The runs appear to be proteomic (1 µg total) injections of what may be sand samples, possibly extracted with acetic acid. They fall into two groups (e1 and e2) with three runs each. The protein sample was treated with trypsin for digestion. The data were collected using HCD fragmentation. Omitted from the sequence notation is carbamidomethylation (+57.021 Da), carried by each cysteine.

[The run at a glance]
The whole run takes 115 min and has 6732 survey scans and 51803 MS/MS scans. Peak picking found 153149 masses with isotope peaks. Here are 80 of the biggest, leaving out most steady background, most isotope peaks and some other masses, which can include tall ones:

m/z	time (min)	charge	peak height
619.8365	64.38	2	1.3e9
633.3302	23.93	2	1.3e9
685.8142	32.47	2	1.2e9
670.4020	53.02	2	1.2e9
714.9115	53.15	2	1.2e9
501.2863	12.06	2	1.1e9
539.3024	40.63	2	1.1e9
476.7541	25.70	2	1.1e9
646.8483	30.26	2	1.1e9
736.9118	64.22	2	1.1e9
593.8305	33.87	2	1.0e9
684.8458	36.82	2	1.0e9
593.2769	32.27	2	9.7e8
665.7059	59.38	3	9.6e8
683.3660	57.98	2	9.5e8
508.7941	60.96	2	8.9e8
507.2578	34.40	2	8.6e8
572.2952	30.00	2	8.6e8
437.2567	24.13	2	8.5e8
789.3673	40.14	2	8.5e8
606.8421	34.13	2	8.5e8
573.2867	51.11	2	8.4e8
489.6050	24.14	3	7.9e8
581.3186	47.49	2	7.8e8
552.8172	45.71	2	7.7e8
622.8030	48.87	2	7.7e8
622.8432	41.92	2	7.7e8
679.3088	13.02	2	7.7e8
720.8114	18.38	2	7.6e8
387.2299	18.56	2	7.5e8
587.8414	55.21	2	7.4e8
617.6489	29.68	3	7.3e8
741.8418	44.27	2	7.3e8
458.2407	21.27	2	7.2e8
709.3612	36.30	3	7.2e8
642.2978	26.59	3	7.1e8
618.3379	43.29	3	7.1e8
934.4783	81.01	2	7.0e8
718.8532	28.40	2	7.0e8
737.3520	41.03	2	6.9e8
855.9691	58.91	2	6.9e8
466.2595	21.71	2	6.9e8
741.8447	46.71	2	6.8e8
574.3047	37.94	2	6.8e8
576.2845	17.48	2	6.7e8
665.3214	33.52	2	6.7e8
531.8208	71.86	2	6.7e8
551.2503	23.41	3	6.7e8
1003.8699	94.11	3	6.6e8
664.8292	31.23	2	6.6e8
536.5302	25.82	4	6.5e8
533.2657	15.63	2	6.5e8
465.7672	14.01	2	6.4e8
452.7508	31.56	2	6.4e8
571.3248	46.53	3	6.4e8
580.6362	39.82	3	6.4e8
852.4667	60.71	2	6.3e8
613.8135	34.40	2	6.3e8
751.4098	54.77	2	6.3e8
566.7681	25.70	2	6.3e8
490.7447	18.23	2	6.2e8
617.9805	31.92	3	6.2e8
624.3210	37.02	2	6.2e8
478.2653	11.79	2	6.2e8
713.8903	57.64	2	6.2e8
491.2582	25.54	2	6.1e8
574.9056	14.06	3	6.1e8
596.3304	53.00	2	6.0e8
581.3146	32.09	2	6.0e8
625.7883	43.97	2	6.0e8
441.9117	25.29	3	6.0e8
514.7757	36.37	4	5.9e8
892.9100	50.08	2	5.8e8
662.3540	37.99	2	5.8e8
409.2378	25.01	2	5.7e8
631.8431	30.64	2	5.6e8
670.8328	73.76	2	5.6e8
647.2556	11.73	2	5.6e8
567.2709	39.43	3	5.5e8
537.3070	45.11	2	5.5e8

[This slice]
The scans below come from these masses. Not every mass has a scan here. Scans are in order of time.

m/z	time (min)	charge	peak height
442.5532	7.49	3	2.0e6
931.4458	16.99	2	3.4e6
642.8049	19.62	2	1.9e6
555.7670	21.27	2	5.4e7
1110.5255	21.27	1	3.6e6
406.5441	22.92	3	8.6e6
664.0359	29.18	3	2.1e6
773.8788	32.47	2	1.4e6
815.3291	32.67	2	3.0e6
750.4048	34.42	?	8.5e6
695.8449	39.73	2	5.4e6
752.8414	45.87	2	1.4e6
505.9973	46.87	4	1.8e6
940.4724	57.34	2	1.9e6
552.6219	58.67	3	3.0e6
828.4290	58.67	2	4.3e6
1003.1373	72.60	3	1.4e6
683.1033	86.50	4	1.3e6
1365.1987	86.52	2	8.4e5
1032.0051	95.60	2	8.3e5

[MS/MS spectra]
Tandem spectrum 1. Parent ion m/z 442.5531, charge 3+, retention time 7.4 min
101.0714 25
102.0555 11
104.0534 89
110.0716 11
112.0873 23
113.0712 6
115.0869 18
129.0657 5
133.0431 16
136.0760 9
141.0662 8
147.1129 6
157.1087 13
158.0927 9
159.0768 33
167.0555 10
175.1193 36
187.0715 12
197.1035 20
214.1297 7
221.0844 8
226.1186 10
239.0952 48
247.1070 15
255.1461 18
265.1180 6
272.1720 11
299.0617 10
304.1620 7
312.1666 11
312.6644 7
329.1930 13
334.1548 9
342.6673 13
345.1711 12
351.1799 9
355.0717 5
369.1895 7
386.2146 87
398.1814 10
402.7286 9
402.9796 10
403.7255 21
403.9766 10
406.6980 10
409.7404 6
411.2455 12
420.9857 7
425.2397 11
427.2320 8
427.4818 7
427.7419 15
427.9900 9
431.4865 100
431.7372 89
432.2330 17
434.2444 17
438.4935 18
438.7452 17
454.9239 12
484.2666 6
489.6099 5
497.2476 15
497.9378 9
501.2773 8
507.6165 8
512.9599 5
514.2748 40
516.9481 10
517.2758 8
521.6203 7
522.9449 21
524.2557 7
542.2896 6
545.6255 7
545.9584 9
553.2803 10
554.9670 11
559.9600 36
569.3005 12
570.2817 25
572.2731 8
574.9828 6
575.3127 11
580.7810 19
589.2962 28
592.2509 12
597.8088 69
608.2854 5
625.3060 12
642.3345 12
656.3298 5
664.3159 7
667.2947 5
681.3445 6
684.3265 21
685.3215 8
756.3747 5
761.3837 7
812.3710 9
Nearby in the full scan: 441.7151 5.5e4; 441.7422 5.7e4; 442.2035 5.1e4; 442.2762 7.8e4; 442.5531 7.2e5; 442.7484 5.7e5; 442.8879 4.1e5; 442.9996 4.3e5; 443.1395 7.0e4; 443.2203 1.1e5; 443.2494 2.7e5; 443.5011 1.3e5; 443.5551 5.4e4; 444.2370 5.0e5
Match: MGRPQNQQGGPR (confidence 90%)
Ion assignments:
- Imm-Q, 101.0714
- Imm-M, 104.0534
- Imm-R-NH3, 112.0873
- y1-H2O+, 157.1087
- y1-NH3+, 158.0927
- y1+, 175.1193
- y2-NH3+, 255.1461
- y2+, 272.1720
- y3-NH3+, 312.1666
- y3+, 329.1930
- b6-NH3++, 334.1548
- b6++, 342.6673
- b3+, 345.1711
- y4-NH3+, 369.1895
- y4+, 386.2146
- b7-NH3++, 398.1814
- b7++, 406.6980
- y5-NH3+, 497.2476
- y5+, 514.2748
- a5+, 542.2896
- y10++, 569.3005
- b5+, 570.2817
- y11-NH3++, 589.2962
- y11++, 597.8088
- y6-NH3+, 625.3060
- y6+, 642.3345
- a6+, 656.3298
- b6-NH3+, 667.2947
- b6+, 684.3265
- y7+, 756.3747

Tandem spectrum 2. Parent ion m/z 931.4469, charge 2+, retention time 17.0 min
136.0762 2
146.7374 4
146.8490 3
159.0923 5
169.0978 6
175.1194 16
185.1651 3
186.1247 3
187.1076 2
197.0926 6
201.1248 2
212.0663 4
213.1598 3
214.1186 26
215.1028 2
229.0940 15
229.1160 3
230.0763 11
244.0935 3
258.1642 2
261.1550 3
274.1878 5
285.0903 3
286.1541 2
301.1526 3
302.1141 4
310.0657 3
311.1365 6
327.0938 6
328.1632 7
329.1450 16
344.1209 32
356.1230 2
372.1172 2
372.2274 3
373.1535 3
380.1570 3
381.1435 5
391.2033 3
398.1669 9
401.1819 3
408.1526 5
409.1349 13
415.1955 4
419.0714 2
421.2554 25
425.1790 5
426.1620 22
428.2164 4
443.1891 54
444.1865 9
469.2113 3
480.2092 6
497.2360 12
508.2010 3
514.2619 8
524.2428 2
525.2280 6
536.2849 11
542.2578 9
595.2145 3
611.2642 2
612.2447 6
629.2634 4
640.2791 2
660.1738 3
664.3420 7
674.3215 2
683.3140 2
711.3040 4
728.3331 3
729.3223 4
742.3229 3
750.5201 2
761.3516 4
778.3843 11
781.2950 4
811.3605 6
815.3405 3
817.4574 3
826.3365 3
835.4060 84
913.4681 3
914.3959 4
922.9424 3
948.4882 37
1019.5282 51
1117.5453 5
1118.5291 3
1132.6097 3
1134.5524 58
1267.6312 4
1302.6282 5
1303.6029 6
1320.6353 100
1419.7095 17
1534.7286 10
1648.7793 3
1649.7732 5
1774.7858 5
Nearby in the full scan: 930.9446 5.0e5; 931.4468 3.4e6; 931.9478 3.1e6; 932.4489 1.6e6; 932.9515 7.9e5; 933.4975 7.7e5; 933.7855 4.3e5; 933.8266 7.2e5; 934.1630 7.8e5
Match: VNNDVWDALGNQDFVR (confidence 99%)
Ion assignments:
- Imm-W, 159.0923
- y1+, 175.1194
- a2+, 186.1247
- DV-CO internal, 187.1076
- b2-NH3+, 197.0926
- b2+, 214.1186
- DV internal, 215.1028
- NN internal, 229.0940
- ND internal, 230.0763
- QD internal, 244.0935
- y2+, 274.1878
- VW internal, 286.1541
- WD internal, 302.1141
- b3-NH3+, 311.1365
- b3+, 328.1632
- NDV internal, 329.1450
- NND internal, 344.1209
- WDA internal, 373.1535
- DVW internal, 401.1819
- a4+, 415.1955
- y3+, 421.2554
- b4-H2O+, 425.1790
- b4-NH3+, 426.1620
- b4+, 443.1891
- a5+, 514.2619
- b5-H2O+, 524.2428
- b5-NH3+, 525.2280
- y4+, 536.2849
- b5+, 542.2578
- y5+, 664.3420
- b6-NH3+, 711.3040
- b6+, 728.3331
- y6-NH3+, 761.3516
- y6+, 778.3843
- b7-NH3+, 826.3365
- y7+, 835.4060
- b8+, 914.3959
- y8+, 948.4882
- y9+, 1019.5282
- y10+, 1134.5524
- y11-H2O+, 1302.6282
- y11-NH3+, 1303.6029
- y11+, 1320.6353
- y12+, 1419.7095
- y13+, 1534.7286
- y14+, 1648.7793
- y14+ 13C, 1649.7732

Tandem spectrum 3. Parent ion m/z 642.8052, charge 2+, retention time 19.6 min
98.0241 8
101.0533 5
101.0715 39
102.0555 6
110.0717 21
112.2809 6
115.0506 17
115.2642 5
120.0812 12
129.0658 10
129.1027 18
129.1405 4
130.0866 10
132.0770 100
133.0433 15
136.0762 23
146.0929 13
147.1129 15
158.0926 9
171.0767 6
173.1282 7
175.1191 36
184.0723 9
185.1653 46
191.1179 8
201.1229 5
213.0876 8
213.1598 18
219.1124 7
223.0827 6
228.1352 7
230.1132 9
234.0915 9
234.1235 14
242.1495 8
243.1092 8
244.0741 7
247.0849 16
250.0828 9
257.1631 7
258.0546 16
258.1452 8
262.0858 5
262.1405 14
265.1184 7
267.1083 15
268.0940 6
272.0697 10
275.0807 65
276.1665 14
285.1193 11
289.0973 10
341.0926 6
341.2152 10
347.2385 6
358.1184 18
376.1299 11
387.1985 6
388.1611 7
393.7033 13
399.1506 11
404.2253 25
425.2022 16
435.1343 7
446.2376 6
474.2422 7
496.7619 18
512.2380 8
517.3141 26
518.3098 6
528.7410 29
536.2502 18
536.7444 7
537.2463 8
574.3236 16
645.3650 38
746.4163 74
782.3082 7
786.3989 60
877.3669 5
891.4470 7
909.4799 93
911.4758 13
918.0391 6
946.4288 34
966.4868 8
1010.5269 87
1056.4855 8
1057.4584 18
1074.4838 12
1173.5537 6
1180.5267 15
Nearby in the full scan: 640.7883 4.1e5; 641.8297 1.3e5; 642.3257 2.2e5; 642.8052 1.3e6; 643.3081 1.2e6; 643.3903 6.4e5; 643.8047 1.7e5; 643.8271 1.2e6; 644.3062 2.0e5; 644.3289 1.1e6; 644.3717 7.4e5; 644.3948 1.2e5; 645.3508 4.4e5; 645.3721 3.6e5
Match: NCTYTQLQTR (confidence 99%)
Ion assignments:
- Imm-Q, 101.0715
- Imm-C(cam), 133.0433
- Imm-Y, 136.0762
- y1-NH3+, 158.0926
- y1+, 175.1191
- a2+, 247.0849
- b2-NH3+, 258.0546
- b2+, 275.0807
- y2+, 276.1665
- b3-H2O+, 358.1184
- b3+, 376.1299
- y3-NH3+, 387.1985
- y3+, 404.2253
- y7-H2O++, 446.2376
- y8-H2O++, 496.7619
- y4+, 517.3141
- y5+, 645.3650
- y6+, 746.4163
- y7+, 909.4799
- y8+, 1010.5269

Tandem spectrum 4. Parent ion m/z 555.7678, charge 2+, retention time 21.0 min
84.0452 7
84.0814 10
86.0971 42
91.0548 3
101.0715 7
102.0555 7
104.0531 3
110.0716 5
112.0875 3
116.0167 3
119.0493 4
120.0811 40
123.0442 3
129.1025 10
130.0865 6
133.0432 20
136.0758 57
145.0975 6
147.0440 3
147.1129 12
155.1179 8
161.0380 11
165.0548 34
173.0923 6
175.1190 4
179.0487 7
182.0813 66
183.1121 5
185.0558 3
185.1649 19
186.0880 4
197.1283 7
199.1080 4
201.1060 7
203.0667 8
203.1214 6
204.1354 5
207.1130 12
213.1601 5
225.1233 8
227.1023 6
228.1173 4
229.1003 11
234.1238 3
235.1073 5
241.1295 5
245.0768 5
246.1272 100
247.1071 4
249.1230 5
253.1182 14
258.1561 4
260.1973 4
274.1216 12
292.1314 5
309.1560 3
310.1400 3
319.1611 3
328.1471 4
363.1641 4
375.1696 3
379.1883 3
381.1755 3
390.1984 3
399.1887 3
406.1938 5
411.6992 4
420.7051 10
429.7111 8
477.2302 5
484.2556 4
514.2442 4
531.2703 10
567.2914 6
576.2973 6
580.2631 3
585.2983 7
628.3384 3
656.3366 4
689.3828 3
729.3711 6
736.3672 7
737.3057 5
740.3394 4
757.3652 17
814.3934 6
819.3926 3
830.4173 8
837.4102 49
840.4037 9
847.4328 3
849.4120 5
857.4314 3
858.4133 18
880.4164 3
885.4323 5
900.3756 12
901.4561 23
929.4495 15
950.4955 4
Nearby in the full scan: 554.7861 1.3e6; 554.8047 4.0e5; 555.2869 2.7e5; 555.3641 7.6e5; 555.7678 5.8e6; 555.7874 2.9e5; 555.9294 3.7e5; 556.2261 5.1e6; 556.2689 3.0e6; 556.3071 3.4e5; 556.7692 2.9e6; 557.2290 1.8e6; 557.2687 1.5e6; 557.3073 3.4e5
Match: CLTSTEIMR (confidence 90%)
Ion assignments:
- Imm-E-H2O, 84.0452
- Imm-L/I, 86.0971
- Imm-E, 102.0555
- Imm-M, 104.0531
- Imm-R-NH3, 112.0875
- a1+, 133.0432
- y1+, 175.1190
- a2+, 246.1272
- b2+, 274.1216
- b3+, 375.1696
- y6+, 736.3672
- y7+, 837.4102
- y8+, 950.4955

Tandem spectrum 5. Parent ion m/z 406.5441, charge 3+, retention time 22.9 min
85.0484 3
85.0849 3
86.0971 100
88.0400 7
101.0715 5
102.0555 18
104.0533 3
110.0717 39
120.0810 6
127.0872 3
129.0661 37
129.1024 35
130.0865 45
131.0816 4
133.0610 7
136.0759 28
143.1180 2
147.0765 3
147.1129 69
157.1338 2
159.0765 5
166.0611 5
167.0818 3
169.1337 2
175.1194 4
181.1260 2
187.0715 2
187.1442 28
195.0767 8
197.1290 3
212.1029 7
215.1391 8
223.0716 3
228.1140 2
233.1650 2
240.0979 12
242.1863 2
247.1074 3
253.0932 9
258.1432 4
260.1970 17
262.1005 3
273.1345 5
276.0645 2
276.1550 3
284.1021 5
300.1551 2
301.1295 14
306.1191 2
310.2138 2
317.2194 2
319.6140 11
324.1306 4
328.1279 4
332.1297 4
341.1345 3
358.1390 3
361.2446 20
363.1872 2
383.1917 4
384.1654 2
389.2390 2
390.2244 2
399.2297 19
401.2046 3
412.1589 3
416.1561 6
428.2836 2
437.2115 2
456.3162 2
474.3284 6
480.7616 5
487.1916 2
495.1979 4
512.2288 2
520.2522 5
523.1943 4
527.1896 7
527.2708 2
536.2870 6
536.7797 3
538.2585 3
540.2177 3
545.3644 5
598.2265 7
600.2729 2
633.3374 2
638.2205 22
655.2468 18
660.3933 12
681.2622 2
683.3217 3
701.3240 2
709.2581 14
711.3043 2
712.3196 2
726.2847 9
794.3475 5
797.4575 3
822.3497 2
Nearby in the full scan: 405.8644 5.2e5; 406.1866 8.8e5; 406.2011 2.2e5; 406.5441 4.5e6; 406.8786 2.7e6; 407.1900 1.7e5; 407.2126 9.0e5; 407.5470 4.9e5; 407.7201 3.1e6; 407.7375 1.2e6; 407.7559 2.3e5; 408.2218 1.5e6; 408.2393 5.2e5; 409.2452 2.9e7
Match: EQYHDALTIK (confidence 99%)
Ion assignments:
- Imm-L/I, 86.0971
- Imm-D, 88.0400
- Imm-Q, 101.0715
- a1+, 102.0555
- Imm-H, 110.0717
- y1-H2O+, 129.1024
- y1-NH3+, 130.0865
- Imm-Y, 136.0759
- y1+, 147.1129
- DA-CO internal, 159.0765
- y3++, 181.1260
- DA internal, 187.0715
- LT-CO internal, 187.1442
- LT-H2O internal, 197.1290
- LT internal, 215.1391
- b2-H2O+, 240.0979
- y2-H2O+, 242.1863
- HD internal, 253.0932
- y2+, 260.1970
- YH-CO internal, 273.1345
- DAL internal, 300.1551
- YH internal, 301.1295
- HDA internal, 324.1306
- b5-H2O++, 328.1279
- y3+, 361.2446
- y7-H2O++, 390.2244
- y7++, 399.2297
- DALT internal, 401.2046
- YHD internal, 416.1561
- HDAL internal, 437.2115
- y4-H2O+, 456.3162
- y4+, 474.3284
- y8++, 480.7616
- YHDA internal, 487.1916
- b4-H2O+, 540.2177
- y5+, 545.3644
- b5-H2O+, 655.2468
- y6+, 660.3933
- b6-H2O+, 726.2847
- y7+, 797.4575

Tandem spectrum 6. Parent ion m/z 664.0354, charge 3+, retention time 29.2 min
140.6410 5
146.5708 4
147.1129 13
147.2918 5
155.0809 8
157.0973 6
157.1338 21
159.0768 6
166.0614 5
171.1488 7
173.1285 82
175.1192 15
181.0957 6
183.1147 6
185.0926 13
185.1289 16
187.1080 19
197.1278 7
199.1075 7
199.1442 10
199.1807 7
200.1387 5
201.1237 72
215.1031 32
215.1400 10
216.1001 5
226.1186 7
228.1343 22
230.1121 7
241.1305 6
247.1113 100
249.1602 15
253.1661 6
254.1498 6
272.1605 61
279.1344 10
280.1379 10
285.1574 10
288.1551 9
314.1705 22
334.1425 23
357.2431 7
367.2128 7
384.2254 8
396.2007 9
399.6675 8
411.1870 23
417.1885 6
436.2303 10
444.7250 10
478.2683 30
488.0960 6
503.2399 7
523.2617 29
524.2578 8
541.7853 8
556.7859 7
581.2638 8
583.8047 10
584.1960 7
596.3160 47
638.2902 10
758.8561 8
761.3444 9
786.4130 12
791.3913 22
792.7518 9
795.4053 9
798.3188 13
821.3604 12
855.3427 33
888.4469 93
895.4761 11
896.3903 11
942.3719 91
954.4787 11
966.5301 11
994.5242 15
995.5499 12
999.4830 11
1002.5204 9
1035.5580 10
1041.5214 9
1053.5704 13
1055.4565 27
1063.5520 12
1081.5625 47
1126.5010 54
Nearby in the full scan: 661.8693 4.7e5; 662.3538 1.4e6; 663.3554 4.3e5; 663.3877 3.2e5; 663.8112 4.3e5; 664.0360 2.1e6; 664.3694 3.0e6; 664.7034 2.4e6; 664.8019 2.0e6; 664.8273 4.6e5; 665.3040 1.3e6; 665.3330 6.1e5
Match: not identified

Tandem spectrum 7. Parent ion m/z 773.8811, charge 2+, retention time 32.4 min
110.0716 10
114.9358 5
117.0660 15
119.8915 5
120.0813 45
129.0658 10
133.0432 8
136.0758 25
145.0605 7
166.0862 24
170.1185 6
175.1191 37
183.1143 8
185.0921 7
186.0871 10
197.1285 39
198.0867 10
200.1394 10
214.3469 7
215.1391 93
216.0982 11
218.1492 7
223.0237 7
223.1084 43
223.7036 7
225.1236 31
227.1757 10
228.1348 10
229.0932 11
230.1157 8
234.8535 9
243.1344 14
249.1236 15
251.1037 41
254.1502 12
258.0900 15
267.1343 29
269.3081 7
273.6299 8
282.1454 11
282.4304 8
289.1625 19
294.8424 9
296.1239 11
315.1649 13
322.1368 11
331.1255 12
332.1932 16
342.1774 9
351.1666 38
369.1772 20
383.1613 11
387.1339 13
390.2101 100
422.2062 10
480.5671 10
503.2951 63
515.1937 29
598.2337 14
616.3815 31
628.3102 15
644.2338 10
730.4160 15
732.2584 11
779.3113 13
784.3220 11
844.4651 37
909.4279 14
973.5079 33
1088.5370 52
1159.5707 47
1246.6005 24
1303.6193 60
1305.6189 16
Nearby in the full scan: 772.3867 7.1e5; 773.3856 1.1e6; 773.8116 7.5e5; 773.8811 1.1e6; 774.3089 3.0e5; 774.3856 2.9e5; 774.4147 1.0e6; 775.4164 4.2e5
Match: EIGSADENNLITNR via the M+1 peak (confidence 99%)
Ion assignments:
- GS-CO internal, 117.0660
- GS internal, 145.0605
- y1+, 175.1191
- TN-H2O internal, 198.0867
- NL-CO internal, 200.1394
- a2+, 215.1391
- TN internal, 216.0982
- b2-H2O+, 225.1236
- LI internal, 227.1757
- NL internal, 228.1348
- NN internal, 229.0932
- b2+, 243.1344
- b3-H2O+, 282.1454
- y2+, 289.1625
- GSAD internal, 331.1255
- NNL internal, 342.1774
- b4-H2O+, 369.1772
- y3+, 390.2101
- y4+, 503.2951
- y5+, 616.3815
- y6+, 730.4160
- y7+, 844.4651
- y8+, 973.5079
- y9+, 1088.5370
- y10+, 1159.5707
- y11+, 1246.6005
- y12+, 1303.6193

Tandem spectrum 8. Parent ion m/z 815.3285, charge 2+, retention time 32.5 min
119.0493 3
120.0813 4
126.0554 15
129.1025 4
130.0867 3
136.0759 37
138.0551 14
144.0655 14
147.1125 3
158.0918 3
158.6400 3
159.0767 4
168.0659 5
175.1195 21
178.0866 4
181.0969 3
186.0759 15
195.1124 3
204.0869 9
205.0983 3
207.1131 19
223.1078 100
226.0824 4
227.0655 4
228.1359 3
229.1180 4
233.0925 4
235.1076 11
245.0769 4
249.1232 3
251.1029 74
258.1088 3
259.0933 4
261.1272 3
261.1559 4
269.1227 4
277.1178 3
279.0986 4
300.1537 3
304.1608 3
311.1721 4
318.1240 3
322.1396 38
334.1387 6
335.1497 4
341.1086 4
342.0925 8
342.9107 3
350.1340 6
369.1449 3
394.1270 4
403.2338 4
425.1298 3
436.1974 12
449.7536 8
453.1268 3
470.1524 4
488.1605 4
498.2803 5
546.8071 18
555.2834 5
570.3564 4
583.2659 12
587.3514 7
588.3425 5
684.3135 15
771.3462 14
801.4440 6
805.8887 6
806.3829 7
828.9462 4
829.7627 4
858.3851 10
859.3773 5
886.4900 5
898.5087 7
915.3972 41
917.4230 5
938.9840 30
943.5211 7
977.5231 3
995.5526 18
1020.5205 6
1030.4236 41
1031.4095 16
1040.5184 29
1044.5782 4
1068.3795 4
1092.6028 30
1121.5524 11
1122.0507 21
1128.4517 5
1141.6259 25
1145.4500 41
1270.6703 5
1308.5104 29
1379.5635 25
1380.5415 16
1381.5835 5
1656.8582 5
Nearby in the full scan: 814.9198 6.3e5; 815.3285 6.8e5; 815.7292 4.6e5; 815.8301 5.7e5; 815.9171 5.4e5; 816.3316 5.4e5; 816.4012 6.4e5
Match: SYAYDDGSSTFTCR (confidence 99%)
Ion assignments:
- Imm-F, 120.0813
- Imm-Y, 136.0759
- y1-NH3+, 158.0918
- y1+, 175.1195
- YA-CO internal, 207.1131
- a2+, 223.1078
- b2-H2O+, 233.0925
- YA internal, 235.1076
- TF internal, 249.1232
- b2+, 251.1029
- YD internal, 279.0986
- y2-NH3+, 318.1240
- b3+, 322.1396
- y2+, 335.1497
- AYD internal, 350.1340
- YDD internal, 394.1270
- y3+, 436.1974
- y4+, 583.2659
- y5+, 684.3135
- y6+, 771.3462
- y7+, 858.3851
- y8+, 915.3972
- y9+, 1030.4236
- y10+, 1145.4500
- y11+, 1308.5104
- y12+, 1379.5635

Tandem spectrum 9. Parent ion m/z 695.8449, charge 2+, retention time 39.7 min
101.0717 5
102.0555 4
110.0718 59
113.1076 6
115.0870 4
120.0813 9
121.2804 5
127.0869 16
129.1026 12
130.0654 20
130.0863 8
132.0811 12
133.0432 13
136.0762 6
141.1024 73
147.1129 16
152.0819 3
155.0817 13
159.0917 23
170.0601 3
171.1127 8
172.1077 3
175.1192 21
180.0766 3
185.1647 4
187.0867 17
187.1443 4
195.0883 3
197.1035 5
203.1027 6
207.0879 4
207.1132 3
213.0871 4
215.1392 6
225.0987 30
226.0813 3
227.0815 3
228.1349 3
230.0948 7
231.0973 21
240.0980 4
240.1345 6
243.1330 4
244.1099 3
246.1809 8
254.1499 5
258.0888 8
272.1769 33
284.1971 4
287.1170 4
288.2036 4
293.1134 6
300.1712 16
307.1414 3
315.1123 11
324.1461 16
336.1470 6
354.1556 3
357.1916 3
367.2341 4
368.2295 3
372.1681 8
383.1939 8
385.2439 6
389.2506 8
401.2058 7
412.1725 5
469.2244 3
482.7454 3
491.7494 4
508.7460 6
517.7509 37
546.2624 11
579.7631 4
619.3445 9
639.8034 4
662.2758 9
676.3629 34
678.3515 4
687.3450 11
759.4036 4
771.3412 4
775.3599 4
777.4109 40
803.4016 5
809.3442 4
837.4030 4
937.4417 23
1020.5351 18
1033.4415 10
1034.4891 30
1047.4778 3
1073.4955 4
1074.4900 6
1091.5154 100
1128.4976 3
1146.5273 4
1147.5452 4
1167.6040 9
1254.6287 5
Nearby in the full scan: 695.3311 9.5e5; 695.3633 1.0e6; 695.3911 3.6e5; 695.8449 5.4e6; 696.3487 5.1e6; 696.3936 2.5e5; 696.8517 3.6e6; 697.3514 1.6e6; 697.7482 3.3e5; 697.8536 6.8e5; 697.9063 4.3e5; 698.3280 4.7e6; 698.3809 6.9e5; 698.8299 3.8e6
Match: LWGPCTGTETIR (confidence 99%)
Ion assignments:
- Imm-E, 102.0555
- Imm-C(cam), 133.0432
- Imm-W, 159.0917
- y1+, 175.1192
- a2+, 272.1769
- y2+, 288.2036
- b2+, 300.1712
- GPC internal, 315.1123
- b3+, 357.1916
- y3+, 389.2506
- y8++, 469.2244
- y9-H2O++, 508.7460
- y9++, 517.7509
- y10++, 546.2624
- y5+, 619.3445
- y6+, 676.3629
- y7-H2O+, 759.4036
- y7+, 777.4109
- y8+, 937.4417
- y9+, 1034.4891
- y10-H2O+, 1073.4955
- y10-NH3+, 1074.4900
- y10+, 1091.5154

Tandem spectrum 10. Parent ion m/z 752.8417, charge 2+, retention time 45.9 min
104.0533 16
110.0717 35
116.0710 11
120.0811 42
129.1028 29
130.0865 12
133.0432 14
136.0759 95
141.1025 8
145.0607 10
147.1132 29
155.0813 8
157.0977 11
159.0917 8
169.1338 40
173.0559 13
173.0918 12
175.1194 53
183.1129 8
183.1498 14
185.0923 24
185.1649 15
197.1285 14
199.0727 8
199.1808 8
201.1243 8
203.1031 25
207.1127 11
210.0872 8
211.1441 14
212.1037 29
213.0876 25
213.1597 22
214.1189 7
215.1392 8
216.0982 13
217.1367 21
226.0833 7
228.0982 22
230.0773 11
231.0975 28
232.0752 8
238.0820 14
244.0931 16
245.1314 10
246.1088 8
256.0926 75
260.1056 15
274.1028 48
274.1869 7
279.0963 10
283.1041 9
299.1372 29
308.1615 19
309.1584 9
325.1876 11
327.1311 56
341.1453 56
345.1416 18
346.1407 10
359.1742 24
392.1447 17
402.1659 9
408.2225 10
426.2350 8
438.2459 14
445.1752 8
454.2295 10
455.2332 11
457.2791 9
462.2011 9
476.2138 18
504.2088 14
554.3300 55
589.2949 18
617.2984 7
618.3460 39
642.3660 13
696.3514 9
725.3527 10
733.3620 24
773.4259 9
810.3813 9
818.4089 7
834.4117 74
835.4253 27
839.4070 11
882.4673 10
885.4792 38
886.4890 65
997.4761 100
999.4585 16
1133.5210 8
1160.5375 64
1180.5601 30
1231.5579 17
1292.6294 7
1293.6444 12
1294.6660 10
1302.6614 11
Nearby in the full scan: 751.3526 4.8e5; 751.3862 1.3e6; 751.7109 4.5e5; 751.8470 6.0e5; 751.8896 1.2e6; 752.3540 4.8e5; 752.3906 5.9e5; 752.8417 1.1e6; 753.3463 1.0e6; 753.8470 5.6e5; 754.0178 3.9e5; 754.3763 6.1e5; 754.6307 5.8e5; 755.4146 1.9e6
Match: DGTAYYTDLCAVR (confidence 99%)
Ion assignments:
- Imm-C(cam), 133.0432
- Imm-Y, 136.0759
- a2+, 145.0607
- b2+, 173.0559
- y1+, 175.1194
- a3+, 246.1088
- b3-H2O+, 256.0926
- b3+, 274.1028
- y2+, 274.1869
- b4-H2O+, 327.1311
- b4+, 345.1416
- y5+, 618.3460
- y6+, 733.3620
- y7+, 834.4117
- y8+, 997.4761
- y9+, 1160.5375
- y10+, 1231.5579
Probably co-isolated: IPDQYPFSPPNVK [z=2] - y1+ 147.1132, b2+ 211.1441, b4+ 454.2295, y4+ 457.2791, y5+ 554.3300, y8+ 885.4792

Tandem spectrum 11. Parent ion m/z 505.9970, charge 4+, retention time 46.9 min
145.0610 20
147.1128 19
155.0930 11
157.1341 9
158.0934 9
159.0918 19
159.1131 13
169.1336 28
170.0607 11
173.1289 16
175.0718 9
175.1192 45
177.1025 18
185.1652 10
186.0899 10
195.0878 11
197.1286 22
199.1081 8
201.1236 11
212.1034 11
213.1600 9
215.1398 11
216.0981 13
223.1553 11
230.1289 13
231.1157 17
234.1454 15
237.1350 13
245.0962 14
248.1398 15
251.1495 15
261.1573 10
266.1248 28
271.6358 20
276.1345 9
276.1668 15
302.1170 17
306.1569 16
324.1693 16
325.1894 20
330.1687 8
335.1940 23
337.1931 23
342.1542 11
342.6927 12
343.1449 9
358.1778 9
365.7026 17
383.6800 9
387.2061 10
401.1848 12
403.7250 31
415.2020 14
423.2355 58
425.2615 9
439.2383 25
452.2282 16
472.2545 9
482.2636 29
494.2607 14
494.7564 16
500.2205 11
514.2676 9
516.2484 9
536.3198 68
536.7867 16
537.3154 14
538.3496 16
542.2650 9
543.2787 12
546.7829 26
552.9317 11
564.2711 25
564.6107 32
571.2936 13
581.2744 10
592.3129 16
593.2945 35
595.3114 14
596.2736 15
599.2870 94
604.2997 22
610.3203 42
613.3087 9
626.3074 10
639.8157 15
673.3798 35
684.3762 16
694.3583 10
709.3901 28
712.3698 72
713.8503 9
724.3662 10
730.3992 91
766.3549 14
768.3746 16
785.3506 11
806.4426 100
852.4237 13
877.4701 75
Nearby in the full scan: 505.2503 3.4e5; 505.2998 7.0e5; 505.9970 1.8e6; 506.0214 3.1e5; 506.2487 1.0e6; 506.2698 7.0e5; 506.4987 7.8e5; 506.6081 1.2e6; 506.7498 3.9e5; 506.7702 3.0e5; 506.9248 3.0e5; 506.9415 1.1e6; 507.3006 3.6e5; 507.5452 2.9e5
Match: GSSVHQFADSQFGHIFTR (confidence 99%)
Ion assignments:
- b2+, 145.0610
- y1-NH3+, 158.0934
- y1+, 175.1192
- y2+, 276.1668
- SVH-H2O internal, 306.1569
- SVH internal, 324.1693
- y5++, 337.1931
- FGH internal, 342.1542
- y6++, 365.7026
- y3+, 423.2355
- y7++, 439.2383
- SVHQ internal, 452.2282
- y8-H2O++, 494.2607
- y8-NH3++, 494.7564
- y4+, 536.3198
- y9++, 546.7829
- y14+++, 564.2711
- y14+++ 13C, 564.6107
- b6+, 596.2736
- y10++, 604.2997
- y16+++, 626.3074
- y11++, 639.8157
- y5+, 673.3798
- y6+, 730.3992
- y13-H2O++, 768.3746
- y7+, 877.4701
Probably co-isolated: VPTPM(ox)GLPVQFTSK [z=3] - y1+ 147.1128, b2+ 197.1286, y2+ 234.1454, y3+ 335.1940, y4+ 482.2636, b5+ 542.2650, b6+ 599.2870, y5+ 610.3203, y6+ 709.3901, b7+ 712.3698, y7+ 806.4426

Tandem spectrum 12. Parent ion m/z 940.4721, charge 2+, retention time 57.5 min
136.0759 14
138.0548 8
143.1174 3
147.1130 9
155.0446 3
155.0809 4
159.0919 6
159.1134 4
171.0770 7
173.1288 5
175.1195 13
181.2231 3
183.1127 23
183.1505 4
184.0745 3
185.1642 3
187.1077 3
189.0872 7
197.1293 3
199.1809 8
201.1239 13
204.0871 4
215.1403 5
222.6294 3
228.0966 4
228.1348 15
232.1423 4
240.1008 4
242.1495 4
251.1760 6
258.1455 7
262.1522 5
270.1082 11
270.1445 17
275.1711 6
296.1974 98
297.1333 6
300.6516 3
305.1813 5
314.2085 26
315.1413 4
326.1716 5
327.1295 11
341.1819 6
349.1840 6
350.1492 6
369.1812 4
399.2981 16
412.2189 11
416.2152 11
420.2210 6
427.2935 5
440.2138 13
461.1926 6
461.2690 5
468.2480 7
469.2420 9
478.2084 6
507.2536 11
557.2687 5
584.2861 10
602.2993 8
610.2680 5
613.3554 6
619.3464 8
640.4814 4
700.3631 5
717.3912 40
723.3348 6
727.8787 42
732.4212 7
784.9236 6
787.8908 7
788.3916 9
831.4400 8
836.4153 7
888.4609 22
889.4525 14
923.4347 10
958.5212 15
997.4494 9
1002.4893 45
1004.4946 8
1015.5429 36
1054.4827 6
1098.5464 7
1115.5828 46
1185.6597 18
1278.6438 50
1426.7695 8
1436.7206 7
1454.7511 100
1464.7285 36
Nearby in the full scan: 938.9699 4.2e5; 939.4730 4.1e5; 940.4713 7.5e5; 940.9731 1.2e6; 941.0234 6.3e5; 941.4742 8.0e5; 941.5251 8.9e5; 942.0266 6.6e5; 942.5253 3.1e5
Match: TSVQWYLNGNPLSASSR (confidence 99%)
Ion assignments:
- Imm-Y, 136.0759
- Imm-W, 159.0919
- b2-H2O+, 171.0770
- y1+, 175.1195
- b2+, 189.0872
- y2+, 262.1522
- b3-H2O+, 270.1445
- y3+, 349.1840
- NPLS internal, 412.2189
- b4+, 416.2152
- y4+, 420.2210
- QWY internal, 478.2084
- y5+, 507.2536
- b5-H2O+, 584.2861
- b5+, 602.2993
- y7-NH3+, 700.3631
- y7+, 717.3912
- y14-H2O++, 787.8908
- y14-H2O++ 13C, 788.3916
- y8+, 831.4400
- y9+, 888.4609
- y11+, 1115.5828
- y12+, 1278.6438
- y13+, 1464.7285

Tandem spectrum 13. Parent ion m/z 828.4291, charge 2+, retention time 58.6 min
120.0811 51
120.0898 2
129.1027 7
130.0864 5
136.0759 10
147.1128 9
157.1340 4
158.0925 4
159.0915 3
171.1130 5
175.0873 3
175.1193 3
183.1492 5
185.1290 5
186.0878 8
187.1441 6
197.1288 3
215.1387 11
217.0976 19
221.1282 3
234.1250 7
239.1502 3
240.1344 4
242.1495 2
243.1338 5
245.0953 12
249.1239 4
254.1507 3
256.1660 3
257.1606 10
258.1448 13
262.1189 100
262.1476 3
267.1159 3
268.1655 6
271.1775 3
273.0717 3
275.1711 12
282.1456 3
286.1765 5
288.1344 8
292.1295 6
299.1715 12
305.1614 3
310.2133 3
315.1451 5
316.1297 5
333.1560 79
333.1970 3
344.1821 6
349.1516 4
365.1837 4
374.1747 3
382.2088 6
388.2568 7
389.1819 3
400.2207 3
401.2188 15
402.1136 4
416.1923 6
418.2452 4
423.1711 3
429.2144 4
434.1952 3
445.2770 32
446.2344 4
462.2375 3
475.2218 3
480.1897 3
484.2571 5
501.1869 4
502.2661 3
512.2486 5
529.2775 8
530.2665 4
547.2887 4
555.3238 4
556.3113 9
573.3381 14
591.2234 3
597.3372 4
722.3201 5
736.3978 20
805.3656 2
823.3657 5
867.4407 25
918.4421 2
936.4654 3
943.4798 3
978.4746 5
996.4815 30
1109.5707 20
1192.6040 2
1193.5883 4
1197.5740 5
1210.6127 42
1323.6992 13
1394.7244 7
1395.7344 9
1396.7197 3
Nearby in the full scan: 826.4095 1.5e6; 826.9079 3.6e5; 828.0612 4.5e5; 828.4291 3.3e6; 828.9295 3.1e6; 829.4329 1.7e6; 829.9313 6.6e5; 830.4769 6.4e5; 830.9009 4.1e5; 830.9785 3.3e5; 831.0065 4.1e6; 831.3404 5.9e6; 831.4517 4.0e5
Match: FNALTLEMYQGIQK (confidence 99%)
Ion assignments:
- Imm-F, 120.0811
- y1-H2O+, 129.1027
- y1-NH3+, 130.0864
- Imm-Y, 136.0759
- y1+, 147.1128
- AL-CO internal, 157.1340
- NA-CO internal, 158.0925
- GI internal, 171.1130
- AL internal, 185.1290
- NA internal, 186.0878
- LT-CO internal, 187.1441
- LT-H2O internal, 197.1288
- LT internal, 215.1387
- a2+, 234.1250
- IQ internal, 242.1495
- LE internal, 243.1338
- b2-NH3+, 245.0953
- y2-H2O+, 257.1606
- y2-NH3+, 258.1448
- b2+, 262.1189
- ALT-H2O internal, 268.1655
- y2+, 275.1711
- ALT internal, 286.1765
- YQ internal, 292.1295
- NAL internal, 299.1715
- a3+, 305.1614
- b3-H2O+, 315.1451
- b3-NH3+, 316.1297
- b3+, 333.1560
- TLE internal, 344.1821
- YQG internal, 349.1516
- LEM internal, 374.1747
- y3+, 388.2568
- NALT internal, 400.2207
- MYQ internal, 423.1711
- b4-NH3+, 429.2144
- y4+, 445.2770
- YQGI internal, 462.2375
- TLEM internal, 475.2218
- MYQG internal, 480.1897
- b5-H2O+, 529.2775
- b5-NH3+, 530.2665
- b5+, 547.2887
- y5-NH3+, 556.3113
- y5+, 573.3381
- y6+, 736.3978
- y7+, 867.4407
- y8-H2O+, 978.4746
- y8+, 996.4815
- y9+, 1109.5707
- y10-H2O+, 1192.6040
- y10+, 1210.6127
- y11+, 1323.6992
- y12+, 1394.7244
- y12+ 13C, 1395.7344

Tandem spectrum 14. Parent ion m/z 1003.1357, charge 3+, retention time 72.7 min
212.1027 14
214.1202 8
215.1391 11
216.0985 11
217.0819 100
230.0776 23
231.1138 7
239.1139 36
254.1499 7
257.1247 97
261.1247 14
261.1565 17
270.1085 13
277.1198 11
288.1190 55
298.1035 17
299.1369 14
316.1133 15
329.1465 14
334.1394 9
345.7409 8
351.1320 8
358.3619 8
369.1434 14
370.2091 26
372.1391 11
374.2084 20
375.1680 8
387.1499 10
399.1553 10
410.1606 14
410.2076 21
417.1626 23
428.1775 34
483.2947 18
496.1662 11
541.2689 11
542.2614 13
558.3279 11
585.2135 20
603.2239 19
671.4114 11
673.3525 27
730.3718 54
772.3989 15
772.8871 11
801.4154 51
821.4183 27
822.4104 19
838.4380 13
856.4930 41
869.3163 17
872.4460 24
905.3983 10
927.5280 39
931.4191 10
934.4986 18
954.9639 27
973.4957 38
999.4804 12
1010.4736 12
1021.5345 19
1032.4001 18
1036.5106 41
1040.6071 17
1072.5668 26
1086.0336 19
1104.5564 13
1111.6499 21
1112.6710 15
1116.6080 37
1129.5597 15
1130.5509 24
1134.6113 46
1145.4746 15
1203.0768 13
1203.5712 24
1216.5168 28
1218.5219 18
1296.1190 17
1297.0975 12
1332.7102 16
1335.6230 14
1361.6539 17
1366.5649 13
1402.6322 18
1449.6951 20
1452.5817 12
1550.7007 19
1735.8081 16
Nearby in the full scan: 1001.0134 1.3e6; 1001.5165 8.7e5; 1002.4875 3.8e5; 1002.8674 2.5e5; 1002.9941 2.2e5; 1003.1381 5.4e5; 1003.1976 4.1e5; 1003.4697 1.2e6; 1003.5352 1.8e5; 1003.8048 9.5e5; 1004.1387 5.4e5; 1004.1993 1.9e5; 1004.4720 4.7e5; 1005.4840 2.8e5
Match: TDAEGEFSVYGEEDETHAIAPYLLITH (confidence 99%)
Ion assignments:
- b2+, 217.0819
- y2-H2O+, 239.1139
- y2+, 257.1247
- b3-H2O+, 270.1085
- b3+, 288.1190
- DAE-H2O internal, 298.1035
- DAE internal, 316.1133
- GEF internal, 334.1394
- y3+, 370.2091
- PYL internal, 374.2084
- AEGE internal, 387.1499
- b4-H2O+, 399.1553
- b4+, 417.1626
- y4+, 483.2947
- b6-H2O+, 585.2135
- b6+, 603.2239
- y7+, 856.4930
- y8+, 927.5280
- y17++, 954.9639
- y18++, 1036.5106
- y9+, 1040.6071
- y19++, 1086.0336
- y10+, 1111.6499
- y20++, 1129.5597
- y21++, 1203.0768
- y21++ 13C, 1203.5712
- y23++, 1296.1190

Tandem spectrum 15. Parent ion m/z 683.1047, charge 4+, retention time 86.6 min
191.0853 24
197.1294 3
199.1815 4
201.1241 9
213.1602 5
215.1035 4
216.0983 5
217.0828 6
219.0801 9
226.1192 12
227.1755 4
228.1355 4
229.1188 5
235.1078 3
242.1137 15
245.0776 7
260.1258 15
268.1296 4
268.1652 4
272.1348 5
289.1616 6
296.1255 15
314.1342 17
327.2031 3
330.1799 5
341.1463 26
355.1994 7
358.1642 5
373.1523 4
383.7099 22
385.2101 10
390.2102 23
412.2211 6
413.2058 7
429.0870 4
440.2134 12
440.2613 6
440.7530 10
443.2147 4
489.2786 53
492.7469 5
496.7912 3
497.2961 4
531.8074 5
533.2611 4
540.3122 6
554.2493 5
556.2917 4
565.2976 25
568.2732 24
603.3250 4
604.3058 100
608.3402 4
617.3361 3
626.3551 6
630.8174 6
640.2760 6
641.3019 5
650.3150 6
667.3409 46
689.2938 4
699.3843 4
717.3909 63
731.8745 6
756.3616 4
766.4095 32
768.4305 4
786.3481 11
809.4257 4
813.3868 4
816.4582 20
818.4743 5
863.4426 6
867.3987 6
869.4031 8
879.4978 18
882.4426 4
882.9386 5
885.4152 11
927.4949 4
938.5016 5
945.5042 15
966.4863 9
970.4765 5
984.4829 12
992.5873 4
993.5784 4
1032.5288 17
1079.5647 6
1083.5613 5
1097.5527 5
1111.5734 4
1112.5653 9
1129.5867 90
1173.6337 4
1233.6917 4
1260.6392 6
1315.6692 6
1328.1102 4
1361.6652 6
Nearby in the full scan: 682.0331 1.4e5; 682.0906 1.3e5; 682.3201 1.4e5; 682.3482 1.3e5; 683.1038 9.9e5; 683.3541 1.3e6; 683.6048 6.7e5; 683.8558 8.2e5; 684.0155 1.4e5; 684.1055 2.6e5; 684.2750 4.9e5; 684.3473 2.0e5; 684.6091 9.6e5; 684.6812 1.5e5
Match: SMPQDVQVVLLSATMPSEVLDVTNR (confidence 99%)
Ion assignments:
- a2+, 191.0853
- LL-CO internal, 199.1815
- LS internal, 201.1241
- VL internal, 213.1602
- DV internal, 215.1035
- TN internal, 216.0983
- SE internal, 217.0828
- b2+, 219.0801
- PQ internal, 226.1192
- LL internal, 227.1755
- VQ internal, 228.1355
- EV internal, 229.1188
- SAT-H2O internal, 242.1137
- SAT internal, 260.1258
- y2-NH3+, 272.1348
- y2+, 289.1616
- PSE-H2O internal, 296.1255
- PSE internal, 314.1342
- VQV internal, 327.2031
- PQD internal, 341.1463
- y3+, 390.2102
- PSEV internal, 413.2058
- PQDV internal, 440.2134
- y4+, 489.2786
- y10-H2O++, 556.2917
- y10++, 565.2976
- PQDVQ internal, 568.2732
- y5+, 604.3058
- y11++, 630.8174
- b6-H2O+, 640.2760
- PQDVQV internal, 667.3409
- y6-H2O+, 699.3843
- y6+, 717.3909
- b7+, 786.3481
- y7+, 816.4582
- b8-H2O+, 867.3987
- b8+, 885.4152
- y8-H2O+, 927.4949
- y8+, 945.5042
- b9+, 984.4829
- y9+, 1032.5288
- b10-H2O+, 1079.5647
- y10-H2O+, 1111.5734
- y10-NH3+, 1112.5653
- y10+, 1129.5867
- y12+, 1361.6652

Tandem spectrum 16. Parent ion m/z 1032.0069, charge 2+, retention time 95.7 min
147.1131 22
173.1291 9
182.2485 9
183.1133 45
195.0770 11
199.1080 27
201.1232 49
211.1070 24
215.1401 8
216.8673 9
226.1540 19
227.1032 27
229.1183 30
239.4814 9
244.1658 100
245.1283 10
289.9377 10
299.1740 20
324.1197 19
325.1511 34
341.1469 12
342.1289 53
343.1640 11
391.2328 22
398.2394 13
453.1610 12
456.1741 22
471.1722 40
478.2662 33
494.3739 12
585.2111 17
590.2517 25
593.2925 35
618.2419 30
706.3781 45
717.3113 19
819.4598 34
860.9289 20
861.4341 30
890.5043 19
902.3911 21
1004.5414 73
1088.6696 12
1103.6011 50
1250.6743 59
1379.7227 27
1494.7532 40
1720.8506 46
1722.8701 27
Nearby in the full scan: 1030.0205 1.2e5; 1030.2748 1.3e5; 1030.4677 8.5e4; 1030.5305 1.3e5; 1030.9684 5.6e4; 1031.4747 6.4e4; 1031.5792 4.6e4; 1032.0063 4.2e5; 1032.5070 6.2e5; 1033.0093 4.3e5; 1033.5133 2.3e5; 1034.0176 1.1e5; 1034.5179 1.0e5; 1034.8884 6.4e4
Match: EVNPEDEFVNAIIDSFPK (confidence 99%)
Ion assignments:
- y1+, 147.1131
- PE-CO internal, 199.1080
- a2+, 201.1232
- b2-H2O+, 211.1070
- y2-H2O+, 226.1540
- PE internal, 227.1032
- b2+, 229.1183
- y2+, 244.1658
- FP internal, 245.1283
- NAI internal, 299.1740
- PED-H2O internal, 324.1197
- b3-H2O+, 325.1511
- NPE internal, 341.1469
- PED internal, 342.1289
- b3+, 343.1640
- y3+, 391.2328
- VNAI internal, 398.2394
- NPED internal, 456.1741
- PEDE internal, 471.1722
- y4+, 478.2662
- y5+, 593.2925
- PEDEF internal, 618.2419
- y6+, 706.3781
- PEDEFV internal, 717.3113
- y7+, 819.4598
- y15++, 860.9289
- y15++ 13C, 861.4341
- y8+, 890.5043
- y9+, 1004.5414
- y10+, 1103.6011
- y11+, 1250.6743
- y12+, 1379.7227
- y13+, 1494.7532
- y15+, 1720.8506

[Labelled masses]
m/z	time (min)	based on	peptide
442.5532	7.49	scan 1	MGRPQNQQGGPR
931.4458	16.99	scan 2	VNNDVWDALGNQDFVR
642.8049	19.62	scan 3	NCTYTQLQTR
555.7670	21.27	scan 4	CLTSTEIMR
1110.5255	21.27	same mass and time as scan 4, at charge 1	CLTSTEIMR
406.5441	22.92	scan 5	EQYHDALTIK
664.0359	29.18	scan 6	not assigned
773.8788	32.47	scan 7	EIGSADENNLITNR via the M+1 peak
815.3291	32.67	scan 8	SYAYDDGSSTFTCR
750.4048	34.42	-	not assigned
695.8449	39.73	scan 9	LWGPCTGTETIR
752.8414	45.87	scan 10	DGTAYYTDLCAVR
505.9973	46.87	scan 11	GSSVHQFADSQFGHIFTR
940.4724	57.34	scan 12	TSVQWYLNGNPLSASSR
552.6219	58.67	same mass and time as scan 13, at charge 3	FNALTLEMYQGIQK
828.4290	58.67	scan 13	FNALTLEMYQGIQK
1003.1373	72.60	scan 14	TDAEGEFSVYGEEDETHAIAPYLLITH
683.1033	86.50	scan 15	SMPQDVQVVLLSATMPSEVLDVTNR
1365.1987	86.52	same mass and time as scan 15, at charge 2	SMPQDVQVVLLSATMPSEVLDVTNR
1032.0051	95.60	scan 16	EVNPEDEFVNAIIDSFPK